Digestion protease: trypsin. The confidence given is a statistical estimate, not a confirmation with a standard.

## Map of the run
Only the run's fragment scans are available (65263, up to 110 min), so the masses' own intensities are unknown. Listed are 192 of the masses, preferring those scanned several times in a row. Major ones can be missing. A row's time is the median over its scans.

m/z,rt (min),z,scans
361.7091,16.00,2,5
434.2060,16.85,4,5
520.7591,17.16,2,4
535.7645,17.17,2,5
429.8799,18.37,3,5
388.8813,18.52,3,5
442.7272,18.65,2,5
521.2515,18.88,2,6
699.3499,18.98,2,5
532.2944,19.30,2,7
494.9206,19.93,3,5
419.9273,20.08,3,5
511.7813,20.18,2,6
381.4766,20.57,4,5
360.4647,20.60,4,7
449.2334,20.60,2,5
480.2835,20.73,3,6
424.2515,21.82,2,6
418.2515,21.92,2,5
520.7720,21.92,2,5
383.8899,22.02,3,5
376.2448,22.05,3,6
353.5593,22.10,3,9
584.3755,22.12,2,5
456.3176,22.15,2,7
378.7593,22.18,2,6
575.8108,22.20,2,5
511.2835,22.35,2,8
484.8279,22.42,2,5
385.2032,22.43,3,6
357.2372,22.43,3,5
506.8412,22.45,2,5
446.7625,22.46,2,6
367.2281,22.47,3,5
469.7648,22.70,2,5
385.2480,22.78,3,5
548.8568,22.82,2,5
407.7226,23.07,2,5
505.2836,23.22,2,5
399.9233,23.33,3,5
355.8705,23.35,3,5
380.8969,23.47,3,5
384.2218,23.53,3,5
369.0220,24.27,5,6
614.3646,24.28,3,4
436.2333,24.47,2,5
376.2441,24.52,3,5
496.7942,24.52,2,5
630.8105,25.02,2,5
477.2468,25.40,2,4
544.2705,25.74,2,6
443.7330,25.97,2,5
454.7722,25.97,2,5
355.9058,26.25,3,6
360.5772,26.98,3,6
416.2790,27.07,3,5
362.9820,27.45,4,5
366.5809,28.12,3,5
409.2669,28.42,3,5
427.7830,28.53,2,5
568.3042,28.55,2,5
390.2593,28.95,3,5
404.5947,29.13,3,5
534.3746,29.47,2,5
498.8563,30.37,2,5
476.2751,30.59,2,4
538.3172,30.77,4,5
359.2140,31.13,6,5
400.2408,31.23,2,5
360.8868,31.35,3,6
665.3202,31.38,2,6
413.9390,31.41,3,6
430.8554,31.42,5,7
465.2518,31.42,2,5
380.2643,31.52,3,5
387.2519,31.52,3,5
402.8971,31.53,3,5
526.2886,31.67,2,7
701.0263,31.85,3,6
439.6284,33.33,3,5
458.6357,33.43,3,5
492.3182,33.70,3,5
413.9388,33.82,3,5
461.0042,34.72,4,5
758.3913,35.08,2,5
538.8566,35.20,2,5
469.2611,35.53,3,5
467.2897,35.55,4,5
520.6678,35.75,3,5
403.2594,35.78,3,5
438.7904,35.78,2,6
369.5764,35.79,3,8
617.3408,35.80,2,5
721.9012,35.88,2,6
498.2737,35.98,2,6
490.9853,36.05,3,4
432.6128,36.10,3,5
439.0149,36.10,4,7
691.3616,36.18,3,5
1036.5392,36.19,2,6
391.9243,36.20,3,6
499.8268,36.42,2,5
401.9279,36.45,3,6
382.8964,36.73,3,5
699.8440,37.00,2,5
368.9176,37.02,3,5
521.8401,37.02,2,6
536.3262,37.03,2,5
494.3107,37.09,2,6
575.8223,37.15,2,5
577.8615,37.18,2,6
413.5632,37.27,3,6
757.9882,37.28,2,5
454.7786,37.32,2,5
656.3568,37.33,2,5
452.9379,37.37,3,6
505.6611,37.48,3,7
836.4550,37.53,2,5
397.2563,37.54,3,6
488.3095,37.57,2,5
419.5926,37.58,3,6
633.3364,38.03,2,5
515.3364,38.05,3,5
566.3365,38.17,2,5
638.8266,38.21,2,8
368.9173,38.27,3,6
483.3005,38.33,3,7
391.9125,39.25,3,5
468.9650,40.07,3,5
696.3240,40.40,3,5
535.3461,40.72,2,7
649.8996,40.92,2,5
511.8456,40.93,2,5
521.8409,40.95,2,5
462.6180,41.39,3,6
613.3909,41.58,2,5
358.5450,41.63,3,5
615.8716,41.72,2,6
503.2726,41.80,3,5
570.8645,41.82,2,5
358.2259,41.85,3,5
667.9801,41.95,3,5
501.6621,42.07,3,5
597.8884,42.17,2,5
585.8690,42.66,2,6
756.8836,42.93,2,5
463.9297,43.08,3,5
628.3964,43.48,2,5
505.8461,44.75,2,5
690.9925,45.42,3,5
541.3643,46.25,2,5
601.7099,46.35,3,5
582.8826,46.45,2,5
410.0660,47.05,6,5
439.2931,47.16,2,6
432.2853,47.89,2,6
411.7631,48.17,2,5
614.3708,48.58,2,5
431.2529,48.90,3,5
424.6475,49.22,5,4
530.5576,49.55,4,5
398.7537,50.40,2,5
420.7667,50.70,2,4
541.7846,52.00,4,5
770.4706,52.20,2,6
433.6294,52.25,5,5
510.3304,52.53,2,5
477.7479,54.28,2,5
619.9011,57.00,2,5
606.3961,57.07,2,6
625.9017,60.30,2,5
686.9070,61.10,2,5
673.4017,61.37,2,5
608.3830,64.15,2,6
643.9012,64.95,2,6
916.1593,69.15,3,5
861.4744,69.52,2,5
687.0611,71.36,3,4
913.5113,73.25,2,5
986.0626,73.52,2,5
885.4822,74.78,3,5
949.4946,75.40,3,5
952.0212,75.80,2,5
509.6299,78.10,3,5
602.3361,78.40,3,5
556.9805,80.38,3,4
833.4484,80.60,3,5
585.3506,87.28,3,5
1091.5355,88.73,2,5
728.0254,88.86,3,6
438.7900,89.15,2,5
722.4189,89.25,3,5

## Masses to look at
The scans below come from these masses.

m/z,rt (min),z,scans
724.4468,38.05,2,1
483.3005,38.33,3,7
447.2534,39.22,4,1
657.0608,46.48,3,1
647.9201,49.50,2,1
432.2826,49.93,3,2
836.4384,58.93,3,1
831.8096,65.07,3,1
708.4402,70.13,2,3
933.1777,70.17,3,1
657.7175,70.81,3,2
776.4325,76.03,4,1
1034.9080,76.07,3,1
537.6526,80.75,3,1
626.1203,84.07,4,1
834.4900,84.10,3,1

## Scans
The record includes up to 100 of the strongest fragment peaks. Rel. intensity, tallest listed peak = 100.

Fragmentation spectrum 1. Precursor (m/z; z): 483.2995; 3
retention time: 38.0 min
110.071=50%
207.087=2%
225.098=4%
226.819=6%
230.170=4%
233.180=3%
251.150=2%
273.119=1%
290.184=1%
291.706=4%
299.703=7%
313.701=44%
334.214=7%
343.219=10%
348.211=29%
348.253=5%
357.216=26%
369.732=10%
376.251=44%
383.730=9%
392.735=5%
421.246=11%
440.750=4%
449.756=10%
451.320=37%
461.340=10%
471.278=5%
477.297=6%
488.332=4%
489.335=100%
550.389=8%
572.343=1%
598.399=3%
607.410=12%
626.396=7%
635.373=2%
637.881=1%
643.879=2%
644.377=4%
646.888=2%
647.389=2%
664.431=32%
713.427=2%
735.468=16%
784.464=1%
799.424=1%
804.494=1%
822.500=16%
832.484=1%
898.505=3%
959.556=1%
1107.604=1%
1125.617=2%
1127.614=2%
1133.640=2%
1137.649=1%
Candidate: [TMTpro]-AIHSAGGVK[TMTpro]
Confidence: high
Not ruled out: nothing close
Assignments: 110.071 -> immonium H, 207.087 -> internal HS-H2O, 225.098 -> internal HS, 251.150 -> internal IH, 273.119 -> internal SAGG, 313.701 -> b3++, 348.211 -> b4-H2O++, 348.253 -> a1, 357.216 -> b4++, 376.251 -> b1, 383.730 -> b5-H2O++, 392.735 -> b5++, 421.246 -> b6++, 440.750 -> b7-H2O++, 449.756 -> b7++, 451.320 -> y1, 461.340 -> a2, 471.278 -> y7-H2O++, 477.297 -> precursor-H2O+++, 489.335 -> b2, 550.389 -> y2, 598.399 -> a3, 607.410 -> y3, 626.396 -> b3, 664.431 -> y4, 713.427 -> b4, 735.468 -> y5, 784.464 -> b5, 804.494 -> y6-H2O, 822.500 -> y6, 898.505 -> b7, 959.556 -> y7

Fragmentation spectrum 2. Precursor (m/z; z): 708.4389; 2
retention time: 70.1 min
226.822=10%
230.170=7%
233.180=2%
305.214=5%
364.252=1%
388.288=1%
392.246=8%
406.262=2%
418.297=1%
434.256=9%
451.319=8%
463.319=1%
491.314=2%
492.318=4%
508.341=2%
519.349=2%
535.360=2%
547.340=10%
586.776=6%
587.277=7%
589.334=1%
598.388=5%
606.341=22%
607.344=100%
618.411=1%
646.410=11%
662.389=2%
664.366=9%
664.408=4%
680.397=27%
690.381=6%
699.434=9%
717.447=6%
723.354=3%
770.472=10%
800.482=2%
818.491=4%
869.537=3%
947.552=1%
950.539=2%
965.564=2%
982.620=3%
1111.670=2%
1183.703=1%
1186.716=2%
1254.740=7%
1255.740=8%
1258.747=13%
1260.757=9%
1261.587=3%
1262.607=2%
Candidate: [TMTpro]-ELVATFK[TMTpro]
Confidence: high
Not ruled out: nothing close
Assignments: 305.214 -> whole tag, 406.262 -> a1, 434.256 -> b1, 451.319 -> y1, 519.349 -> a2, 547.340 -> b2, 598.388 -> y2, 618.411 -> a3, 646.410 -> b3, 699.434 -> y3, 717.447 -> b4, 770.472 -> y4, 800.482 -> b5-H2O, 818.491 -> b5, 869.537 -> y5, 947.552 -> b6-H2O, 965.564 -> b6, 982.620 -> y6

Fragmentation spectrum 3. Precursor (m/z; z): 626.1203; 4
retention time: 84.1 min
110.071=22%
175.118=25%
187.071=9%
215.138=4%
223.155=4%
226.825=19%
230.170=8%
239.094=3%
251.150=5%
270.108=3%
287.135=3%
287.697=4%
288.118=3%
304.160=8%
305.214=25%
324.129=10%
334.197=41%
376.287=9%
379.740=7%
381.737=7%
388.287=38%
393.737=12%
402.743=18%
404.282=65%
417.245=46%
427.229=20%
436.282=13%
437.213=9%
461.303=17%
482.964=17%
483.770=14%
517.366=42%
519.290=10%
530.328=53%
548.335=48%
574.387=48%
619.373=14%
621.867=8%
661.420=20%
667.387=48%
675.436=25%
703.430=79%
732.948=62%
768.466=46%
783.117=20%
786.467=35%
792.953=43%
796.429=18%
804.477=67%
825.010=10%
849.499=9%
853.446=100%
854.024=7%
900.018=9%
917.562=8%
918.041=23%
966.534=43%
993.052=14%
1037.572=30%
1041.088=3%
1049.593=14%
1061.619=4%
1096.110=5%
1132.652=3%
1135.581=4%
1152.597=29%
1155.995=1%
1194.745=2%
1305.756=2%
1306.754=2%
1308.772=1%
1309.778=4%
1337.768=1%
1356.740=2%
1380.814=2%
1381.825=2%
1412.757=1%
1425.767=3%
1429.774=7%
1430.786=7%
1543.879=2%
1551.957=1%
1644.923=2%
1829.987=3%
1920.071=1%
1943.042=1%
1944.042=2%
Candidate: [TMTpro]-VLGETIK[TMTpro]DALGEHILER
Confidence: high
Not ruled out: nothing close
Assignments: 110.071 -> immonium H, 175.118 -> y1, 187.071 -> internal GE, 215.138 -> internal TI, 223.155 -> internal HI-CO, 251.150 -> internal HI, 270.108 -> internal GET-H2O, 287.135 -> y2-NH3, 288.118 -> internal GET, 304.160 -> y2, 305.214 -> whole tag, 324.129 -> internal GEH, 334.197 -> y5++, 376.287 -> a1, 404.282 -> b1, 417.245 -> y3, 427.229 -> y7++, 437.213 -> internal LGEH, 483.770 -> y8++, 517.366 -> b2, 519.290 -> y9++, 530.328 -> y4, 548.335 -> internal K[TMTpro]D, 574.387 -> b3, 619.373 -> internal K[TMTpro]DA, 621.867 -> precursor-NH3++++, 661.420 -> internal IK[TMTpro]D, 667.387 -> y5, 675.436 -> b7++, 703.430 -> b4, 732.948 -> b8++, 768.466 -> b9++, 786.467 -> b5-H2O, 792.953 -> y11++, 796.429 -> y6, 804.477 -> b5, 825.010 -> b10++, 849.499 -> y12++, 853.446 -> y7, 900.018 -> y13++, 917.562 -> b6, 918.041 -> b12++, 966.534 -> y8, 993.052 -> y15++, 1037.572 -> y9, 1041.088 -> y16-NH3++, 1049.593 -> y16++, 1135.581 -> y10-NH3, 1152.597 -> y10

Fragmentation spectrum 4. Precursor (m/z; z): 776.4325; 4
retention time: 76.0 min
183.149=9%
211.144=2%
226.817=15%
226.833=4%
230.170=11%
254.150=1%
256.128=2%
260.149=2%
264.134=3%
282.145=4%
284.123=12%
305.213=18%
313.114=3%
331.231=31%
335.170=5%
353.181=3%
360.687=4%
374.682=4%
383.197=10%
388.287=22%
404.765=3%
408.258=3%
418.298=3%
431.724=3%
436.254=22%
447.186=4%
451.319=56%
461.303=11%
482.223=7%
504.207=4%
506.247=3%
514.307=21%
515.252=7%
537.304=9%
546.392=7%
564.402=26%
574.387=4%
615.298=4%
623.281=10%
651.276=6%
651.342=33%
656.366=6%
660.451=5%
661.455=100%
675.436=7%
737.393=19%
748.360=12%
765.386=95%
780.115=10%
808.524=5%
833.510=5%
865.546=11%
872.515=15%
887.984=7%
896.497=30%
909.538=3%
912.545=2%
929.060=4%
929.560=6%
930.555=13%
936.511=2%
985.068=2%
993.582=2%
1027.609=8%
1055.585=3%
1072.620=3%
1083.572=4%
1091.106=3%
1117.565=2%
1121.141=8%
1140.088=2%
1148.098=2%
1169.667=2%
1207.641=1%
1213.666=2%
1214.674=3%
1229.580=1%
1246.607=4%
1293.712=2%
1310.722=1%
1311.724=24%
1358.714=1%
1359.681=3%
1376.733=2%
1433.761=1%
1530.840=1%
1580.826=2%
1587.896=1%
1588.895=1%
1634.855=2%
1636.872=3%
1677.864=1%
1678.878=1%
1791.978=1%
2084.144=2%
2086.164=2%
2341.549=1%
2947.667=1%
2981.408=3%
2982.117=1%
Candidate: [TMTpro]-MTNNPPSAQ[Deamidated]IK[TMTpro]PGEYGFPLK[TMTpro]
Confidence: high
Not ruled out: nothing close
Assignments: 183.149 -> internal PL-CO, 211.144 -> internal PL, 256.128 -> internal PSA, 264.134 -> internal PPS-H2O, 282.145 -> internal PPS, 284.123 -> internal PGE, 305.213 -> whole tag, 331.231 -> y3++, 353.181 -> internal PPSA, 404.765 -> y4++, 408.258 -> a1, 436.254 -> b1, 447.186 -> internal PGEY, 451.319 -> y1, 482.223 -> internal PPSAQ[Deamidated], 504.207 -> internal PGEYG, 537.304 -> b2, 546.392 -> y2-H2O, 564.402 -> y2, 651.276 -> internal PGEYGF, 651.342 -> b3, 656.366 -> y9++, 661.455 -> y3, 675.436 -> internal Q[Deamidated]IK[TMTpro], 737.393 -> a4, 748.360 -> b4-NH3, 765.386 -> b4, 780.115 -> y16+++, 808.524 -> y4, 865.546 -> y5, 872.515 -> y10++, 887.984 -> b11-NH3++, 896.497 -> b11++, 929.060 -> y11++, 929.560 -> y11++ isotope, 930.555 -> internal PSAQ[Deamidated]IK[TMTpro], 936.511 -> b12-NH3++, 985.068 -> y12-NH3++, 993.582 -> y12++, 1072.620 -> y14++, 1117.565 -> b8, 1121.141 -> y15++, 1148.098 -> b16++, 1169.667 -> y16++, 1214.674 -> y8, 1229.580 -> b9-NH3, 1246.607 -> b9, 1293.712 -> y9-H2O, 1311.724 -> y9, 1359.681 -> b10, 1791.978 -> b11

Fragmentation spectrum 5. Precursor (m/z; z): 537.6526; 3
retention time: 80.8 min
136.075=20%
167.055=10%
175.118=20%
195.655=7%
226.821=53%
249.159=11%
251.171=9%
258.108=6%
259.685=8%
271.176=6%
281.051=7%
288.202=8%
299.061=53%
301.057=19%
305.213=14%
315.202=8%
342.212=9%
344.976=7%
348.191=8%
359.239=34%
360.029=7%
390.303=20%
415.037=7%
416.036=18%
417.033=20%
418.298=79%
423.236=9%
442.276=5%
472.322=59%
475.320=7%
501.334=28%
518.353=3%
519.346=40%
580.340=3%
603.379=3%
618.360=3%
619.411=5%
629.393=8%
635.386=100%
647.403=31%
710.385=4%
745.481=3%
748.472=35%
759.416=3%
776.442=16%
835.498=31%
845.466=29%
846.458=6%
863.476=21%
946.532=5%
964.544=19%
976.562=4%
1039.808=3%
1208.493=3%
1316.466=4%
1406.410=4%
Candidate: [TMTpro]-ITQESLYLALR
Confidence: high
Not ruled out: nothing close
Assignments: 136.075 -> immonium Y, 175.118 -> y1, 258.108 -> internal QE, 271.176 -> y2-NH3, 288.202 -> y2, 305.213 -> whole tag, 342.212 -> y3-NH3, 348.191 -> internal YLA, 359.239 -> y3, 390.303 -> a1, 418.298 -> b1, 472.322 -> y4, 501.334 -> b2-H2O, 519.346 -> b2, 618.360 -> y5-NH3, 619.411 -> a3, 629.393 -> b3-H2O, 635.386 -> y5, 647.403 -> b3, 748.472 -> y6, 759.416 -> b4-NH3, 776.442 -> b4, 835.498 -> y7, 845.466 -> b5-H2O, 846.458 -> b5-NH3, 863.476 -> b5, 946.532 -> y8-H2O, 964.544 -> y8, 976.562 -> b6

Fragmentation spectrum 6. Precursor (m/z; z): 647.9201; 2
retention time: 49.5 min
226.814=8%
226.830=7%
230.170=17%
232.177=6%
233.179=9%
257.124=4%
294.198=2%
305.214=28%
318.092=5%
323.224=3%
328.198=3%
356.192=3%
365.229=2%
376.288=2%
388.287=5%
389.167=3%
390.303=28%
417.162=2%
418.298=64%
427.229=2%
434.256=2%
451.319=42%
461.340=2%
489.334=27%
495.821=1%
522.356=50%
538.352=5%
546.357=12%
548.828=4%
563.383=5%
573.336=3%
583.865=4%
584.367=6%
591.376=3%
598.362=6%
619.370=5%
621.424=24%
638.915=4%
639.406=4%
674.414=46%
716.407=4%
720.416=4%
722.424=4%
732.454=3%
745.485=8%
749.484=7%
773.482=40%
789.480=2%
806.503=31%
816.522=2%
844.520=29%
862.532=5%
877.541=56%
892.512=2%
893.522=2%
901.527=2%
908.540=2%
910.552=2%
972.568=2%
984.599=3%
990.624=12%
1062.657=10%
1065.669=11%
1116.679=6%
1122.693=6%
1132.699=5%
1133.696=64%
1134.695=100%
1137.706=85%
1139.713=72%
Candidate: [TMTpro]-IAGQVAK[TMTpro]
Confidence: high
Not ruled out: nothing close
Assignments: 257.124 -> internal AGQ, 305.214 -> whole tag, 356.192 -> internal AGQV, 390.303 -> a1, 418.298 -> b1, 451.319 -> y1, 461.340 -> a2, 489.334 -> b2, 522.356 -> y2, 546.357 -> b3, 621.424 -> y3, 638.915 -> precursor-H2O++, 639.406 -> precursor-NH3++, 674.414 -> b4, 732.454 -> y4-NH3, 745.485 -> a5, 749.484 -> y4, 773.482 -> b5, 789.480 -> y5-NH3, 806.503 -> y5, 816.522 -> a6, 844.520 -> b6, 877.541 -> y6

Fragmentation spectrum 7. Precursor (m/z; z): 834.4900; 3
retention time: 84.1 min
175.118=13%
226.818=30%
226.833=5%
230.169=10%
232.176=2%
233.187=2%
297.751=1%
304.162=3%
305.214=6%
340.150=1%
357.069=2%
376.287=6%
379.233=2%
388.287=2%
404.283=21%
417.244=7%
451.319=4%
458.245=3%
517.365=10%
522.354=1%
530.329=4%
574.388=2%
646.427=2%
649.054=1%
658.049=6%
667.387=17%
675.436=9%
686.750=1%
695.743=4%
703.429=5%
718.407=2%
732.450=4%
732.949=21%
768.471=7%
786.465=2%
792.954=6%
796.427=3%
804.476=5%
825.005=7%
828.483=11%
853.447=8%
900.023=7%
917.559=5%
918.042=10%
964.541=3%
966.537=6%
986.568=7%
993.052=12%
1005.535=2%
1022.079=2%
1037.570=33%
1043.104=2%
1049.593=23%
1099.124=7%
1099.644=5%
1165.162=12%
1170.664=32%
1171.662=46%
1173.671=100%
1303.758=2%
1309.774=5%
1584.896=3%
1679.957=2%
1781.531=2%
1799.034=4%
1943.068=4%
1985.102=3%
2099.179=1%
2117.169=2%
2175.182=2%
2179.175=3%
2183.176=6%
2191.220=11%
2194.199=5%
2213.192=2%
Same neutral mass as scan 3, at another charge and at about the same time. Shared peaks include scan 3's y6, y7, y8, y9, y11++, y13++, y15++ and y16++.
Candidate: [TMTpro]-VLGETIK[TMTpro]DALGEHILER
Confidence: high
Not ruled out: nothing close
Assignments: 175.118 -> y1, 304.162 -> y2, 305.214 -> whole tag, 376.287 -> a1, 404.283 -> b1, 417.244 -> y3, 517.365 -> b2, 530.329 -> y4, 574.388 -> b3, 667.387 -> y5, 675.436 -> b7++, 703.429 -> b4, 732.949 -> b8++, 768.471 -> b9++, 786.465 -> b5-H2O, 792.954 -> y11++, 796.427 -> y6, 804.476 -> b5, 825.005 -> b10++, 828.483 -> precursor-H2O+++, 853.447 -> y7, 900.023 -> y13++, 917.559 -> b6, 918.042 -> b12++, 964.541 -> y14++, 966.537 -> y8, 986.568 -> b13++, 993.052 -> y15++, 1037.570 -> y9, 1043.104 -> b14++, 1049.593 -> y16++, 1099.644 -> b15++, 1584.896 -> y11, 1679.957 -> y12-H2O, 1799.034 -> y13, 1985.102 -> y15

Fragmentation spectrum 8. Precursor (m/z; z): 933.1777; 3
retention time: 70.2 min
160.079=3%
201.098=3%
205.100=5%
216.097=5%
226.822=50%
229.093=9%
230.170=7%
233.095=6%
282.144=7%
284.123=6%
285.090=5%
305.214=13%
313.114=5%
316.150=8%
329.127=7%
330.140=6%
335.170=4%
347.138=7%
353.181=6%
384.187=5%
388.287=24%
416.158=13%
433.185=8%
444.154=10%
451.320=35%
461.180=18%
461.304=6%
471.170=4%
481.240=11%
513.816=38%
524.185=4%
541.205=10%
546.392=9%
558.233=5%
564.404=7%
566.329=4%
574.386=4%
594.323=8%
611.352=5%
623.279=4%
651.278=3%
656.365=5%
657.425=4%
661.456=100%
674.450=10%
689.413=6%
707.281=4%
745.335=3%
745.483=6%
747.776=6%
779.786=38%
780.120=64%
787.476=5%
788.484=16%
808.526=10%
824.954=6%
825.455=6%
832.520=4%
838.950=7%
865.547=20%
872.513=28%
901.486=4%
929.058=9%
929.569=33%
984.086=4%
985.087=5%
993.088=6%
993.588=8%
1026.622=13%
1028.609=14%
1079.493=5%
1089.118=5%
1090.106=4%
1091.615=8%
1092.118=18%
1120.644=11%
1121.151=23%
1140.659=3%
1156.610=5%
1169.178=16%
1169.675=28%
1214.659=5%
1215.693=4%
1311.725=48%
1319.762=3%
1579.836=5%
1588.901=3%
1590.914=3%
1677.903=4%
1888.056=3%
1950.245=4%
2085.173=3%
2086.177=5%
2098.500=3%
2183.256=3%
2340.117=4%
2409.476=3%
Compared with scan 4, the neutral mass is about 305.19 Da lighter. The peaks in common include that scan's y2, y3, y4, y5, y9, y9++, y10++ and y11++.
Candidate: MTNNPPSAQIK[TMTpro]PGEYGFPLK[TMTpro]
Confidence: high
Not ruled out: nothing close
Assignments: 205.100 -> a2, 233.095 -> b2, 282.144 -> internal PPS, 284.123 -> internal PGE, 305.214 -> whole tag, 329.127 -> b3-H2O, 330.140 -> internal TNN, 347.138 -> b3, 353.181 -> internal PPSA, 384.187 -> internal PSAQ, 433.185 -> a4, 444.154 -> b4-NH3, 451.320 -> y1, 461.180 -> b4, 481.240 -> internal PPSAQ, 541.205 -> b5-NH3, 546.392 -> y2-H2O, 558.233 -> b5, 564.404 -> y2, 594.323 -> internal PPSAQI, 651.278 -> internal PGEYGF, 656.365 -> y9++, 661.456 -> y3, 674.450 -> internal QIK[TMTpro], 745.483 -> internal AQIK[TMTpro], 808.526 -> y4, 865.547 -> y5, 872.513 -> y10++, 929.058 -> y11++, 929.569 -> internal PSAQIK[TMTpro], 984.086 -> y12-H2O++, 993.088 -> y12++, 993.588 -> y12++ isotope, 1028.609 -> y6, 1120.644 -> y15++, 1121.151 -> y15++ isotope, 1169.178 -> y16++, 1169.675 -> y16++ isotope, 1311.725 -> y9

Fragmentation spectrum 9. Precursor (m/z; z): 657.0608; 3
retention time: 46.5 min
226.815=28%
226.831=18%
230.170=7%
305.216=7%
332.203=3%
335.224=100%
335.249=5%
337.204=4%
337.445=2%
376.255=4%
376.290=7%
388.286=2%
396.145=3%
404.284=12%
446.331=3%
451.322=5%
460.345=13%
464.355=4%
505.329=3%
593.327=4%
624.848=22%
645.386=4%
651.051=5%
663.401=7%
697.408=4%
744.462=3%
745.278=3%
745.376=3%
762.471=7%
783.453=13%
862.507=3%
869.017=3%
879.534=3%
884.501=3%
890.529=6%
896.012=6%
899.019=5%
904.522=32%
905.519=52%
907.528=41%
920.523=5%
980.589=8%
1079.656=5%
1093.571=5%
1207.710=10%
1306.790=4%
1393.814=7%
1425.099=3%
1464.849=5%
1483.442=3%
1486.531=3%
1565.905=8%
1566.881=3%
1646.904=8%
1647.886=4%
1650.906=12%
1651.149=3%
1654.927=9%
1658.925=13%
Candidate: [TMTpro]-VTASVQVTNTGK[TMTpro]R
Confidence: high
Not ruled out: nothing close
Assignments: 305.216 -> whole tag, 376.290 -> a1, 404.284 -> b1, 505.329 -> b2, 645.386 -> b4-H2O, 663.401 -> b4, 697.408 -> y10++, 744.462 -> b5-H2O, 762.471 -> b5, 783.453 -> y12++, 862.507 -> y5-NH3, 879.534 -> y5, 890.529 -> b6, 980.589 -> y6, 1079.656 -> y7, 1207.710 -> y8, 1306.790 -> y9, 1393.814 -> y10, 1464.849 -> y11, 1565.905 -> y12

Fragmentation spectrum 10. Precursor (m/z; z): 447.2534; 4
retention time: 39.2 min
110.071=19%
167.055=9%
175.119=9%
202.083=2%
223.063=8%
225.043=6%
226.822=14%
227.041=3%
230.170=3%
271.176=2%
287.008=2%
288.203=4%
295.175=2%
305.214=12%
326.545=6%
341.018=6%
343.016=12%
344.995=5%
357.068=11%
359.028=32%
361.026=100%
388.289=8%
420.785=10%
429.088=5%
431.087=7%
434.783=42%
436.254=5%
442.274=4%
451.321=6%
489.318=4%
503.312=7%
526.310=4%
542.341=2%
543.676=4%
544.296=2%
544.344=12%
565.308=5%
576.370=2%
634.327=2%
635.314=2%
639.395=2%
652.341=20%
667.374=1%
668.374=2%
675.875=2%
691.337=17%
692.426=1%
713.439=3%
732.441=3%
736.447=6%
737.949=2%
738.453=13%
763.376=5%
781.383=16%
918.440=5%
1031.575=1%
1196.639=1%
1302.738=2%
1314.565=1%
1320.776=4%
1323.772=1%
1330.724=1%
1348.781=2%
Candidate: [TMTpro]-MK[TMTpro]HESNYLR
Confidence: high
Not ruled out: nothing close
Assignments: 110.071 -> immonium H, 175.119 -> y1, 271.176 -> y2-NH3, 288.203 -> y2, 305.214 -> whole tag, 434.783 -> b2++, 436.254 -> b1, 503.312 -> b3++, 565.308 -> y4, 634.327 -> y5-H2O, 635.314 -> y5-NH3, 652.341 -> y5, 668.374 -> b6++, 675.875 -> y8++, 763.376 -> y6-H2O, 781.383 -> y6, 918.440 -> y7

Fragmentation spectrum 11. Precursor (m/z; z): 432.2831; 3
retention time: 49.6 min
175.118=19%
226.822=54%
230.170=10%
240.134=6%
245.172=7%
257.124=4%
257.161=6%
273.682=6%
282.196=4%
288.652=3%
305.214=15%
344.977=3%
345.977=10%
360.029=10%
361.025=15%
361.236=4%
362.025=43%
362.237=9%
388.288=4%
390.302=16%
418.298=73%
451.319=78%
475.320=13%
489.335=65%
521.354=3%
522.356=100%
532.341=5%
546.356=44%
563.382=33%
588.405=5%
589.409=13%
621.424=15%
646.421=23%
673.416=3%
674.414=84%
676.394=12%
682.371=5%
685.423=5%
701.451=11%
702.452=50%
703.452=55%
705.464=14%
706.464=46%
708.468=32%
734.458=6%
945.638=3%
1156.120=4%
The same neutral mass as scan 6, in a different charge state and at about the same time. The peaks in common include scan 6's b1, b2, b3, b4, y1, y2 and y3.
Candidate: [TMTpro]-IAGQVAK[TMTpro]
Confidence: high
Not ruled out: nothing close
Assignments: 257.124 -> internal AGQ, 305.214 -> whole tag, 390.302 -> a1, 418.298 -> b1, 451.319 -> y1, 489.335 -> b2, 522.356 -> y2, 546.356 -> b3, 621.424 -> y3, 646.421 -> a4, 674.414 -> b4

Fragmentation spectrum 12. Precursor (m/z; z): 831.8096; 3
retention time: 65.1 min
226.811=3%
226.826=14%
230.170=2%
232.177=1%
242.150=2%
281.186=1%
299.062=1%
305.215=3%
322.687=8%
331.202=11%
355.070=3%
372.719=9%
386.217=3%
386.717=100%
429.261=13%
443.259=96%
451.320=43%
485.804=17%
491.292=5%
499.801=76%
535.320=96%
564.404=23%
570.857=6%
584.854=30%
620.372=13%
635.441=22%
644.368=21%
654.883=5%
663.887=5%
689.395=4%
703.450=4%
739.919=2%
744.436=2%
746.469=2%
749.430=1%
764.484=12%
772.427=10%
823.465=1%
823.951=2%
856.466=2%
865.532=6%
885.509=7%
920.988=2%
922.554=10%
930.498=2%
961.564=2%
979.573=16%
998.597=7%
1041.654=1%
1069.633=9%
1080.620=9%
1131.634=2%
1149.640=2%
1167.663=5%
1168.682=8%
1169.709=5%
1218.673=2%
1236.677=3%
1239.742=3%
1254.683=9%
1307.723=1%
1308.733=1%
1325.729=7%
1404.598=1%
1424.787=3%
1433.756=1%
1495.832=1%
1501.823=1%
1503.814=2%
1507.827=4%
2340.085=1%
Candidate: [TMTpro]-TTHQLLAVASSTGGTEALK[TMTpro]
Confidence: low
Not ruled out: [TMTpro]-TTHQLIAVASSTGGTEALK[TMTpro] - low
Assignments, taking the likeliest candidate: 242.150 -> internal QL, 305.215 -> whole tag, 322.687 -> b3++, 386.717 -> b4++, 443.259 -> b5++, 451.320 -> y1, 491.292 -> b6-NH3++, 499.801 -> b6++, 535.320 -> b7++, 564.404 -> y2, 584.854 -> b8++, 620.372 -> b9++, 635.441 -> y3, 644.368 -> b3, 654.883 -> b10-H2O++, 663.887 -> b10++, 744.436 -> a4, 746.469 -> y4-H2O, 764.484 -> y4, 772.427 -> b4, 856.466 -> b15-H2O++, 865.532 -> y5, 885.509 -> b5, 920.988 -> b16-H2O++, 922.554 -> y6, 961.564 -> y7-H2O, 979.573 -> y7, 998.597 -> b6, 1069.633 -> b7, 1080.620 -> y8, 1149.640 -> y9-H2O, 1167.663 -> y9, 1236.677 -> y10-H2O, 1239.742 -> b9, 1254.683 -> y10, 1307.723 -> y11-H2O, 1308.733 -> y11-H2O isotope, 1325.729 -> y11, 1424.787 -> y12, 1495.832 -> y13

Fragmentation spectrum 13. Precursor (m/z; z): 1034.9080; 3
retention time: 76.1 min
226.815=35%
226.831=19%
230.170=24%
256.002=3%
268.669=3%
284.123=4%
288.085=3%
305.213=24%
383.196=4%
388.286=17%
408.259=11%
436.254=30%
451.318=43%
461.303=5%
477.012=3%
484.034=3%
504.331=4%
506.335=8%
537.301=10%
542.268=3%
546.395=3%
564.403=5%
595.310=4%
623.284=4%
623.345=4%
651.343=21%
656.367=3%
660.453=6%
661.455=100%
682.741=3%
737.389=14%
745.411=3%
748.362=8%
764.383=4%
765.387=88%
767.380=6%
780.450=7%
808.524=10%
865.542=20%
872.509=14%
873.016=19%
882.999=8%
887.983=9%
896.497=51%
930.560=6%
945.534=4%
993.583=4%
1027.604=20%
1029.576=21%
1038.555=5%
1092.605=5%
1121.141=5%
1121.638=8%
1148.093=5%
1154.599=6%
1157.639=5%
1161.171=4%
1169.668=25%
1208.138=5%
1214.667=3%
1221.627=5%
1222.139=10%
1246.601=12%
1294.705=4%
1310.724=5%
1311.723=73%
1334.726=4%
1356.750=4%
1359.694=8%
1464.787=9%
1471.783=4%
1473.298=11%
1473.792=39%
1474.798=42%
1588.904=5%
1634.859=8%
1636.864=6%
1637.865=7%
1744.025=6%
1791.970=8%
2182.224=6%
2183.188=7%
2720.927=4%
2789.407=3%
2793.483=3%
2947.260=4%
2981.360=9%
Same neutral mass as scan 4, in a different charge state and at about the same time. The peaks in common include scan 4's y5, y8, y9, y9++, y10++, y12++, y15++ and y16++.
Candidate: [TMTpro]-MTNNPPSAQ[Deamidated]IK[TMTpro]PGEYGFPLK[TMTpro]
Confidence: high
Not ruled out: nothing close
Assignments: 284.123 -> internal PGE, 305.213 -> whole tag, 408.259 -> a1, 436.254 -> b1, 451.318 -> y1, 537.301 -> b2, 546.395 -> y2-H2O, 564.403 -> y2, 595.310 -> internal PPSAQ[Deamidated]I, 623.345 -> a3, 651.343 -> b3, 656.367 -> y9++, 661.455 -> y3, 737.389 -> a4, 748.362 -> b4-NH3, 765.387 -> b4, 808.524 -> y4, 865.542 -> y5, 872.509 -> y10++, 873.016 -> y10++ isotope, 887.983 -> b11-NH3++, 896.497 -> b11++, 930.560 -> internal PSAQ[Deamidated]IK[TMTpro], 993.583 -> y12++, 1121.141 -> y15++, 1121.638 -> y15++ isotope, 1148.093 -> b16++, 1157.639 -> y7, 1169.668 -> y16++, 1214.667 -> y8, 1221.627 -> b17++, 1222.139 -> b17++ isotope, 1246.601 -> b9, 1294.705 -> y9-NH3, 1311.723 -> y9, 1359.694 -> b10, 1744.025 -> y10, 1791.970 -> b11

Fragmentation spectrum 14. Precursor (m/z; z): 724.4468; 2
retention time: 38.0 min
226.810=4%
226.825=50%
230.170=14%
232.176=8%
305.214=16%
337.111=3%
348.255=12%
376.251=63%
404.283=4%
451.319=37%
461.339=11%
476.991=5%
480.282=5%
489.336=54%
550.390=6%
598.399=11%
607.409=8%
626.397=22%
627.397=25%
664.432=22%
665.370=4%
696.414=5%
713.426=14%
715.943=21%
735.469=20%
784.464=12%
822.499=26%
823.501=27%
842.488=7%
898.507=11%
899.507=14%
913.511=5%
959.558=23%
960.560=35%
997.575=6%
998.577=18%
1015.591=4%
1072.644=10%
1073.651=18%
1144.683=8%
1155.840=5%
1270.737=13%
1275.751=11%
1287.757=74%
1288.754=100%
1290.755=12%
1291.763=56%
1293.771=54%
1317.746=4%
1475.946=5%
Same neutral mass as scan 1, at another charge and at about the same time. Shared peaks include that scan's b7, y1, y2, y3, y4, y5, y6 and y7.
Candidate: [TMTpro]-AIHSAGGVK[TMTpro]
Confidence: high
Not ruled out: nothing close
Assignments: 305.214 -> whole tag, 348.255 -> a1, 376.251 -> b1, 451.319 -> y1, 461.339 -> a2, 480.282 -> y7++, 489.336 -> b2, 550.390 -> y2, 598.399 -> a3, 607.409 -> y3, 626.397 -> b3, 664.432 -> y4, 713.426 -> b4, 735.469 -> y5, 784.464 -> b5, 822.499 -> y6, 823.501 -> y6 isotope, 898.507 -> b7, 959.558 -> y7, 997.575 -> b8, 1072.644 -> y8

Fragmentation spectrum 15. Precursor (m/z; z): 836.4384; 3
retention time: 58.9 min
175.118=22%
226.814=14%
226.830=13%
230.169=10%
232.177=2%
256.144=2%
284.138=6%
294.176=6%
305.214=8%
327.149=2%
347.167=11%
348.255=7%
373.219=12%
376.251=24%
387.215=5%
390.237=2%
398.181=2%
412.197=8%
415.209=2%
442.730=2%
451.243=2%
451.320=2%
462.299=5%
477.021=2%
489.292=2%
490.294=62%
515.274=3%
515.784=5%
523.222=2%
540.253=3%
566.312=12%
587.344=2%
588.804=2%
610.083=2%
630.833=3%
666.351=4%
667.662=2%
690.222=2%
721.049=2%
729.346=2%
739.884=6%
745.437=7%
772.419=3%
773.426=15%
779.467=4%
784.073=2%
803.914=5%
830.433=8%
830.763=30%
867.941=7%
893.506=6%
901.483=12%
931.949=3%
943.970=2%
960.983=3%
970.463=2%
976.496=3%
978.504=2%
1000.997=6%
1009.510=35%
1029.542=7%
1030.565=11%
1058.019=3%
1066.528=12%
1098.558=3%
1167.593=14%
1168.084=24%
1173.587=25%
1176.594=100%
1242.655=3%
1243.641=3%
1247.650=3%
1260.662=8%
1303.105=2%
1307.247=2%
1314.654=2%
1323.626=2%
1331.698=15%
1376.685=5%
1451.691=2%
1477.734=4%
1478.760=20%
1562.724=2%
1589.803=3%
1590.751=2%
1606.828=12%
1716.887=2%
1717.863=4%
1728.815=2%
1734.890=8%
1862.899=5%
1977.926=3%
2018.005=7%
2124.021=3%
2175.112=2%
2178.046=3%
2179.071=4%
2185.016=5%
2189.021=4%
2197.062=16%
Candidate: [TMTpro]-ANPWQQFAETHNK[TMTpro]GDR
Confidence: high
Not ruled out: nothing close
Assignments: 175.118 -> y1, 256.144 -> internal PW-CO, 284.138 -> internal PW, 305.214 -> whole tag, 347.167 -> y3, 348.255 -> a1, 376.251 -> b1, 390.237 -> y4++, 398.181 -> internal NPW, 412.197 -> internal PWQ, 462.299 -> a2, 490.294 -> b2, 515.784 -> y6++, 540.253 -> internal PWQQ, 566.312 -> y7++, 587.344 -> b3, 630.833 -> y8++, 666.351 -> y9++, 739.884 -> y10++, 773.426 -> b4, 779.467 -> y4, 803.914 -> y11++, 830.433 -> precursor-H2O+++, 830.763 -> precursor-NH3+++, 867.941 -> y12++, 893.506 -> y5, 901.483 -> b5, 960.983 -> y13++, 1000.997 -> y14-NH3++, 1009.510 -> y14++, 1029.542 -> b6, 1030.565 -> y6, 1058.019 -> y15-NH3++, 1066.528 -> y15++, 1242.655 -> y8-H2O, 1243.641 -> y8-NH3, 1247.650 -> b8, 1260.662 -> y8, 1314.654 -> y9-NH3, 1331.698 -> y9, 1376.685 -> b9, 1477.734 -> b10, 1478.760 -> y10, 1589.803 -> y11-NH3, 1606.828 -> y11, 1717.863 -> y12-NH3, 1734.890 -> y12, 2018.005 -> y14

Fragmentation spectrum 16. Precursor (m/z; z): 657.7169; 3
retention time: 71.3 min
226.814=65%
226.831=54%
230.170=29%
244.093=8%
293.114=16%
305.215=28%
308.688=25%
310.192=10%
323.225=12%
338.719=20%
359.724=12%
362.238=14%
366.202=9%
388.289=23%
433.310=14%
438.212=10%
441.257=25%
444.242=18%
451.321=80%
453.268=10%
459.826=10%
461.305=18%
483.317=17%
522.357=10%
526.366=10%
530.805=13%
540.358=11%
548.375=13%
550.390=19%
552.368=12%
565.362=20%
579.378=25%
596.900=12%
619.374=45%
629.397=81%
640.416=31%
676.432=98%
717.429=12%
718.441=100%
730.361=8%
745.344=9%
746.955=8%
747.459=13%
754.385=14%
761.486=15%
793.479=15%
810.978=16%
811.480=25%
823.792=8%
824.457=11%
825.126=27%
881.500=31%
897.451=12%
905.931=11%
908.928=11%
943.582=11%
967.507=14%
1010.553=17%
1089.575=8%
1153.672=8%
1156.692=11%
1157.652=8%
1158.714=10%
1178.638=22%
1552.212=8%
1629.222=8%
Candidate: [TMTpro]-SNLVYEVSVPGAK[TMTpro]
Confidence: high
Not ruled out: nothing close
Assignments: 305.215 -> whole tag, 338.719 -> y4++, 433.310 -> y1-H2O, 451.321 -> y1, 522.357 -> y2, 579.378 -> y3, 619.374 -> b3, 676.432 -> y4, 718.441 -> b4, 881.500 -> b5, 943.582 -> y7-H2O, 1010.553 -> b6, 1178.638 -> b8-H2O

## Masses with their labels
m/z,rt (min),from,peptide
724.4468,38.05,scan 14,[TMTpro]-AIHSAGGVK[TMTpro]
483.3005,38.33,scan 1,[TMTpro]-AIHSAGGVK[TMTpro]
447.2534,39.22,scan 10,[TMTpro]-MK[TMTpro]HESNYLR
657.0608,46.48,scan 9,[TMTpro]-VTASVQVTNTGK[TMTpro]R
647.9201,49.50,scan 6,[TMTpro]-IAGQVAK[TMTpro]
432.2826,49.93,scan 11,[TMTpro]-IAGQVAK[TMTpro]
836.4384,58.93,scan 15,[TMTpro]-ANPWQQFAETHNK[TMTpro]GDR
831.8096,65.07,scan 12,[TMTpro]-TTHQLLAVASSTGGTEALK[TMTpro] (I or L uncertain)
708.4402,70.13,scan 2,[TMTpro]-ELVATFK[TMTpro]
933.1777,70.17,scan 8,MTNNPPSAQIK[TMTpro]PGEYGFPLK[TMTpro]
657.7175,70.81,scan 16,[TMTpro]-SNLVYEVSVPGAK[TMTpro]
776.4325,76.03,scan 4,[TMTpro]-MTNNPPSAQ[Deamidated]IK[TMTpro]PGEYGFPLK[TMTpro]
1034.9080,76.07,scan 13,[TMTpro]-MTNNPPSAQ[Deamidated]IK[TMTpro]PGEYGFPLK[TMTpro]
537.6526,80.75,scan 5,[TMTpro]-ITQESLYLALR
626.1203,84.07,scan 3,[TMTpro]-VLGETIK[TMTpro]DALGEHILER
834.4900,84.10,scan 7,[TMTpro]-VLGETIK[TMTpro]DALGEHILER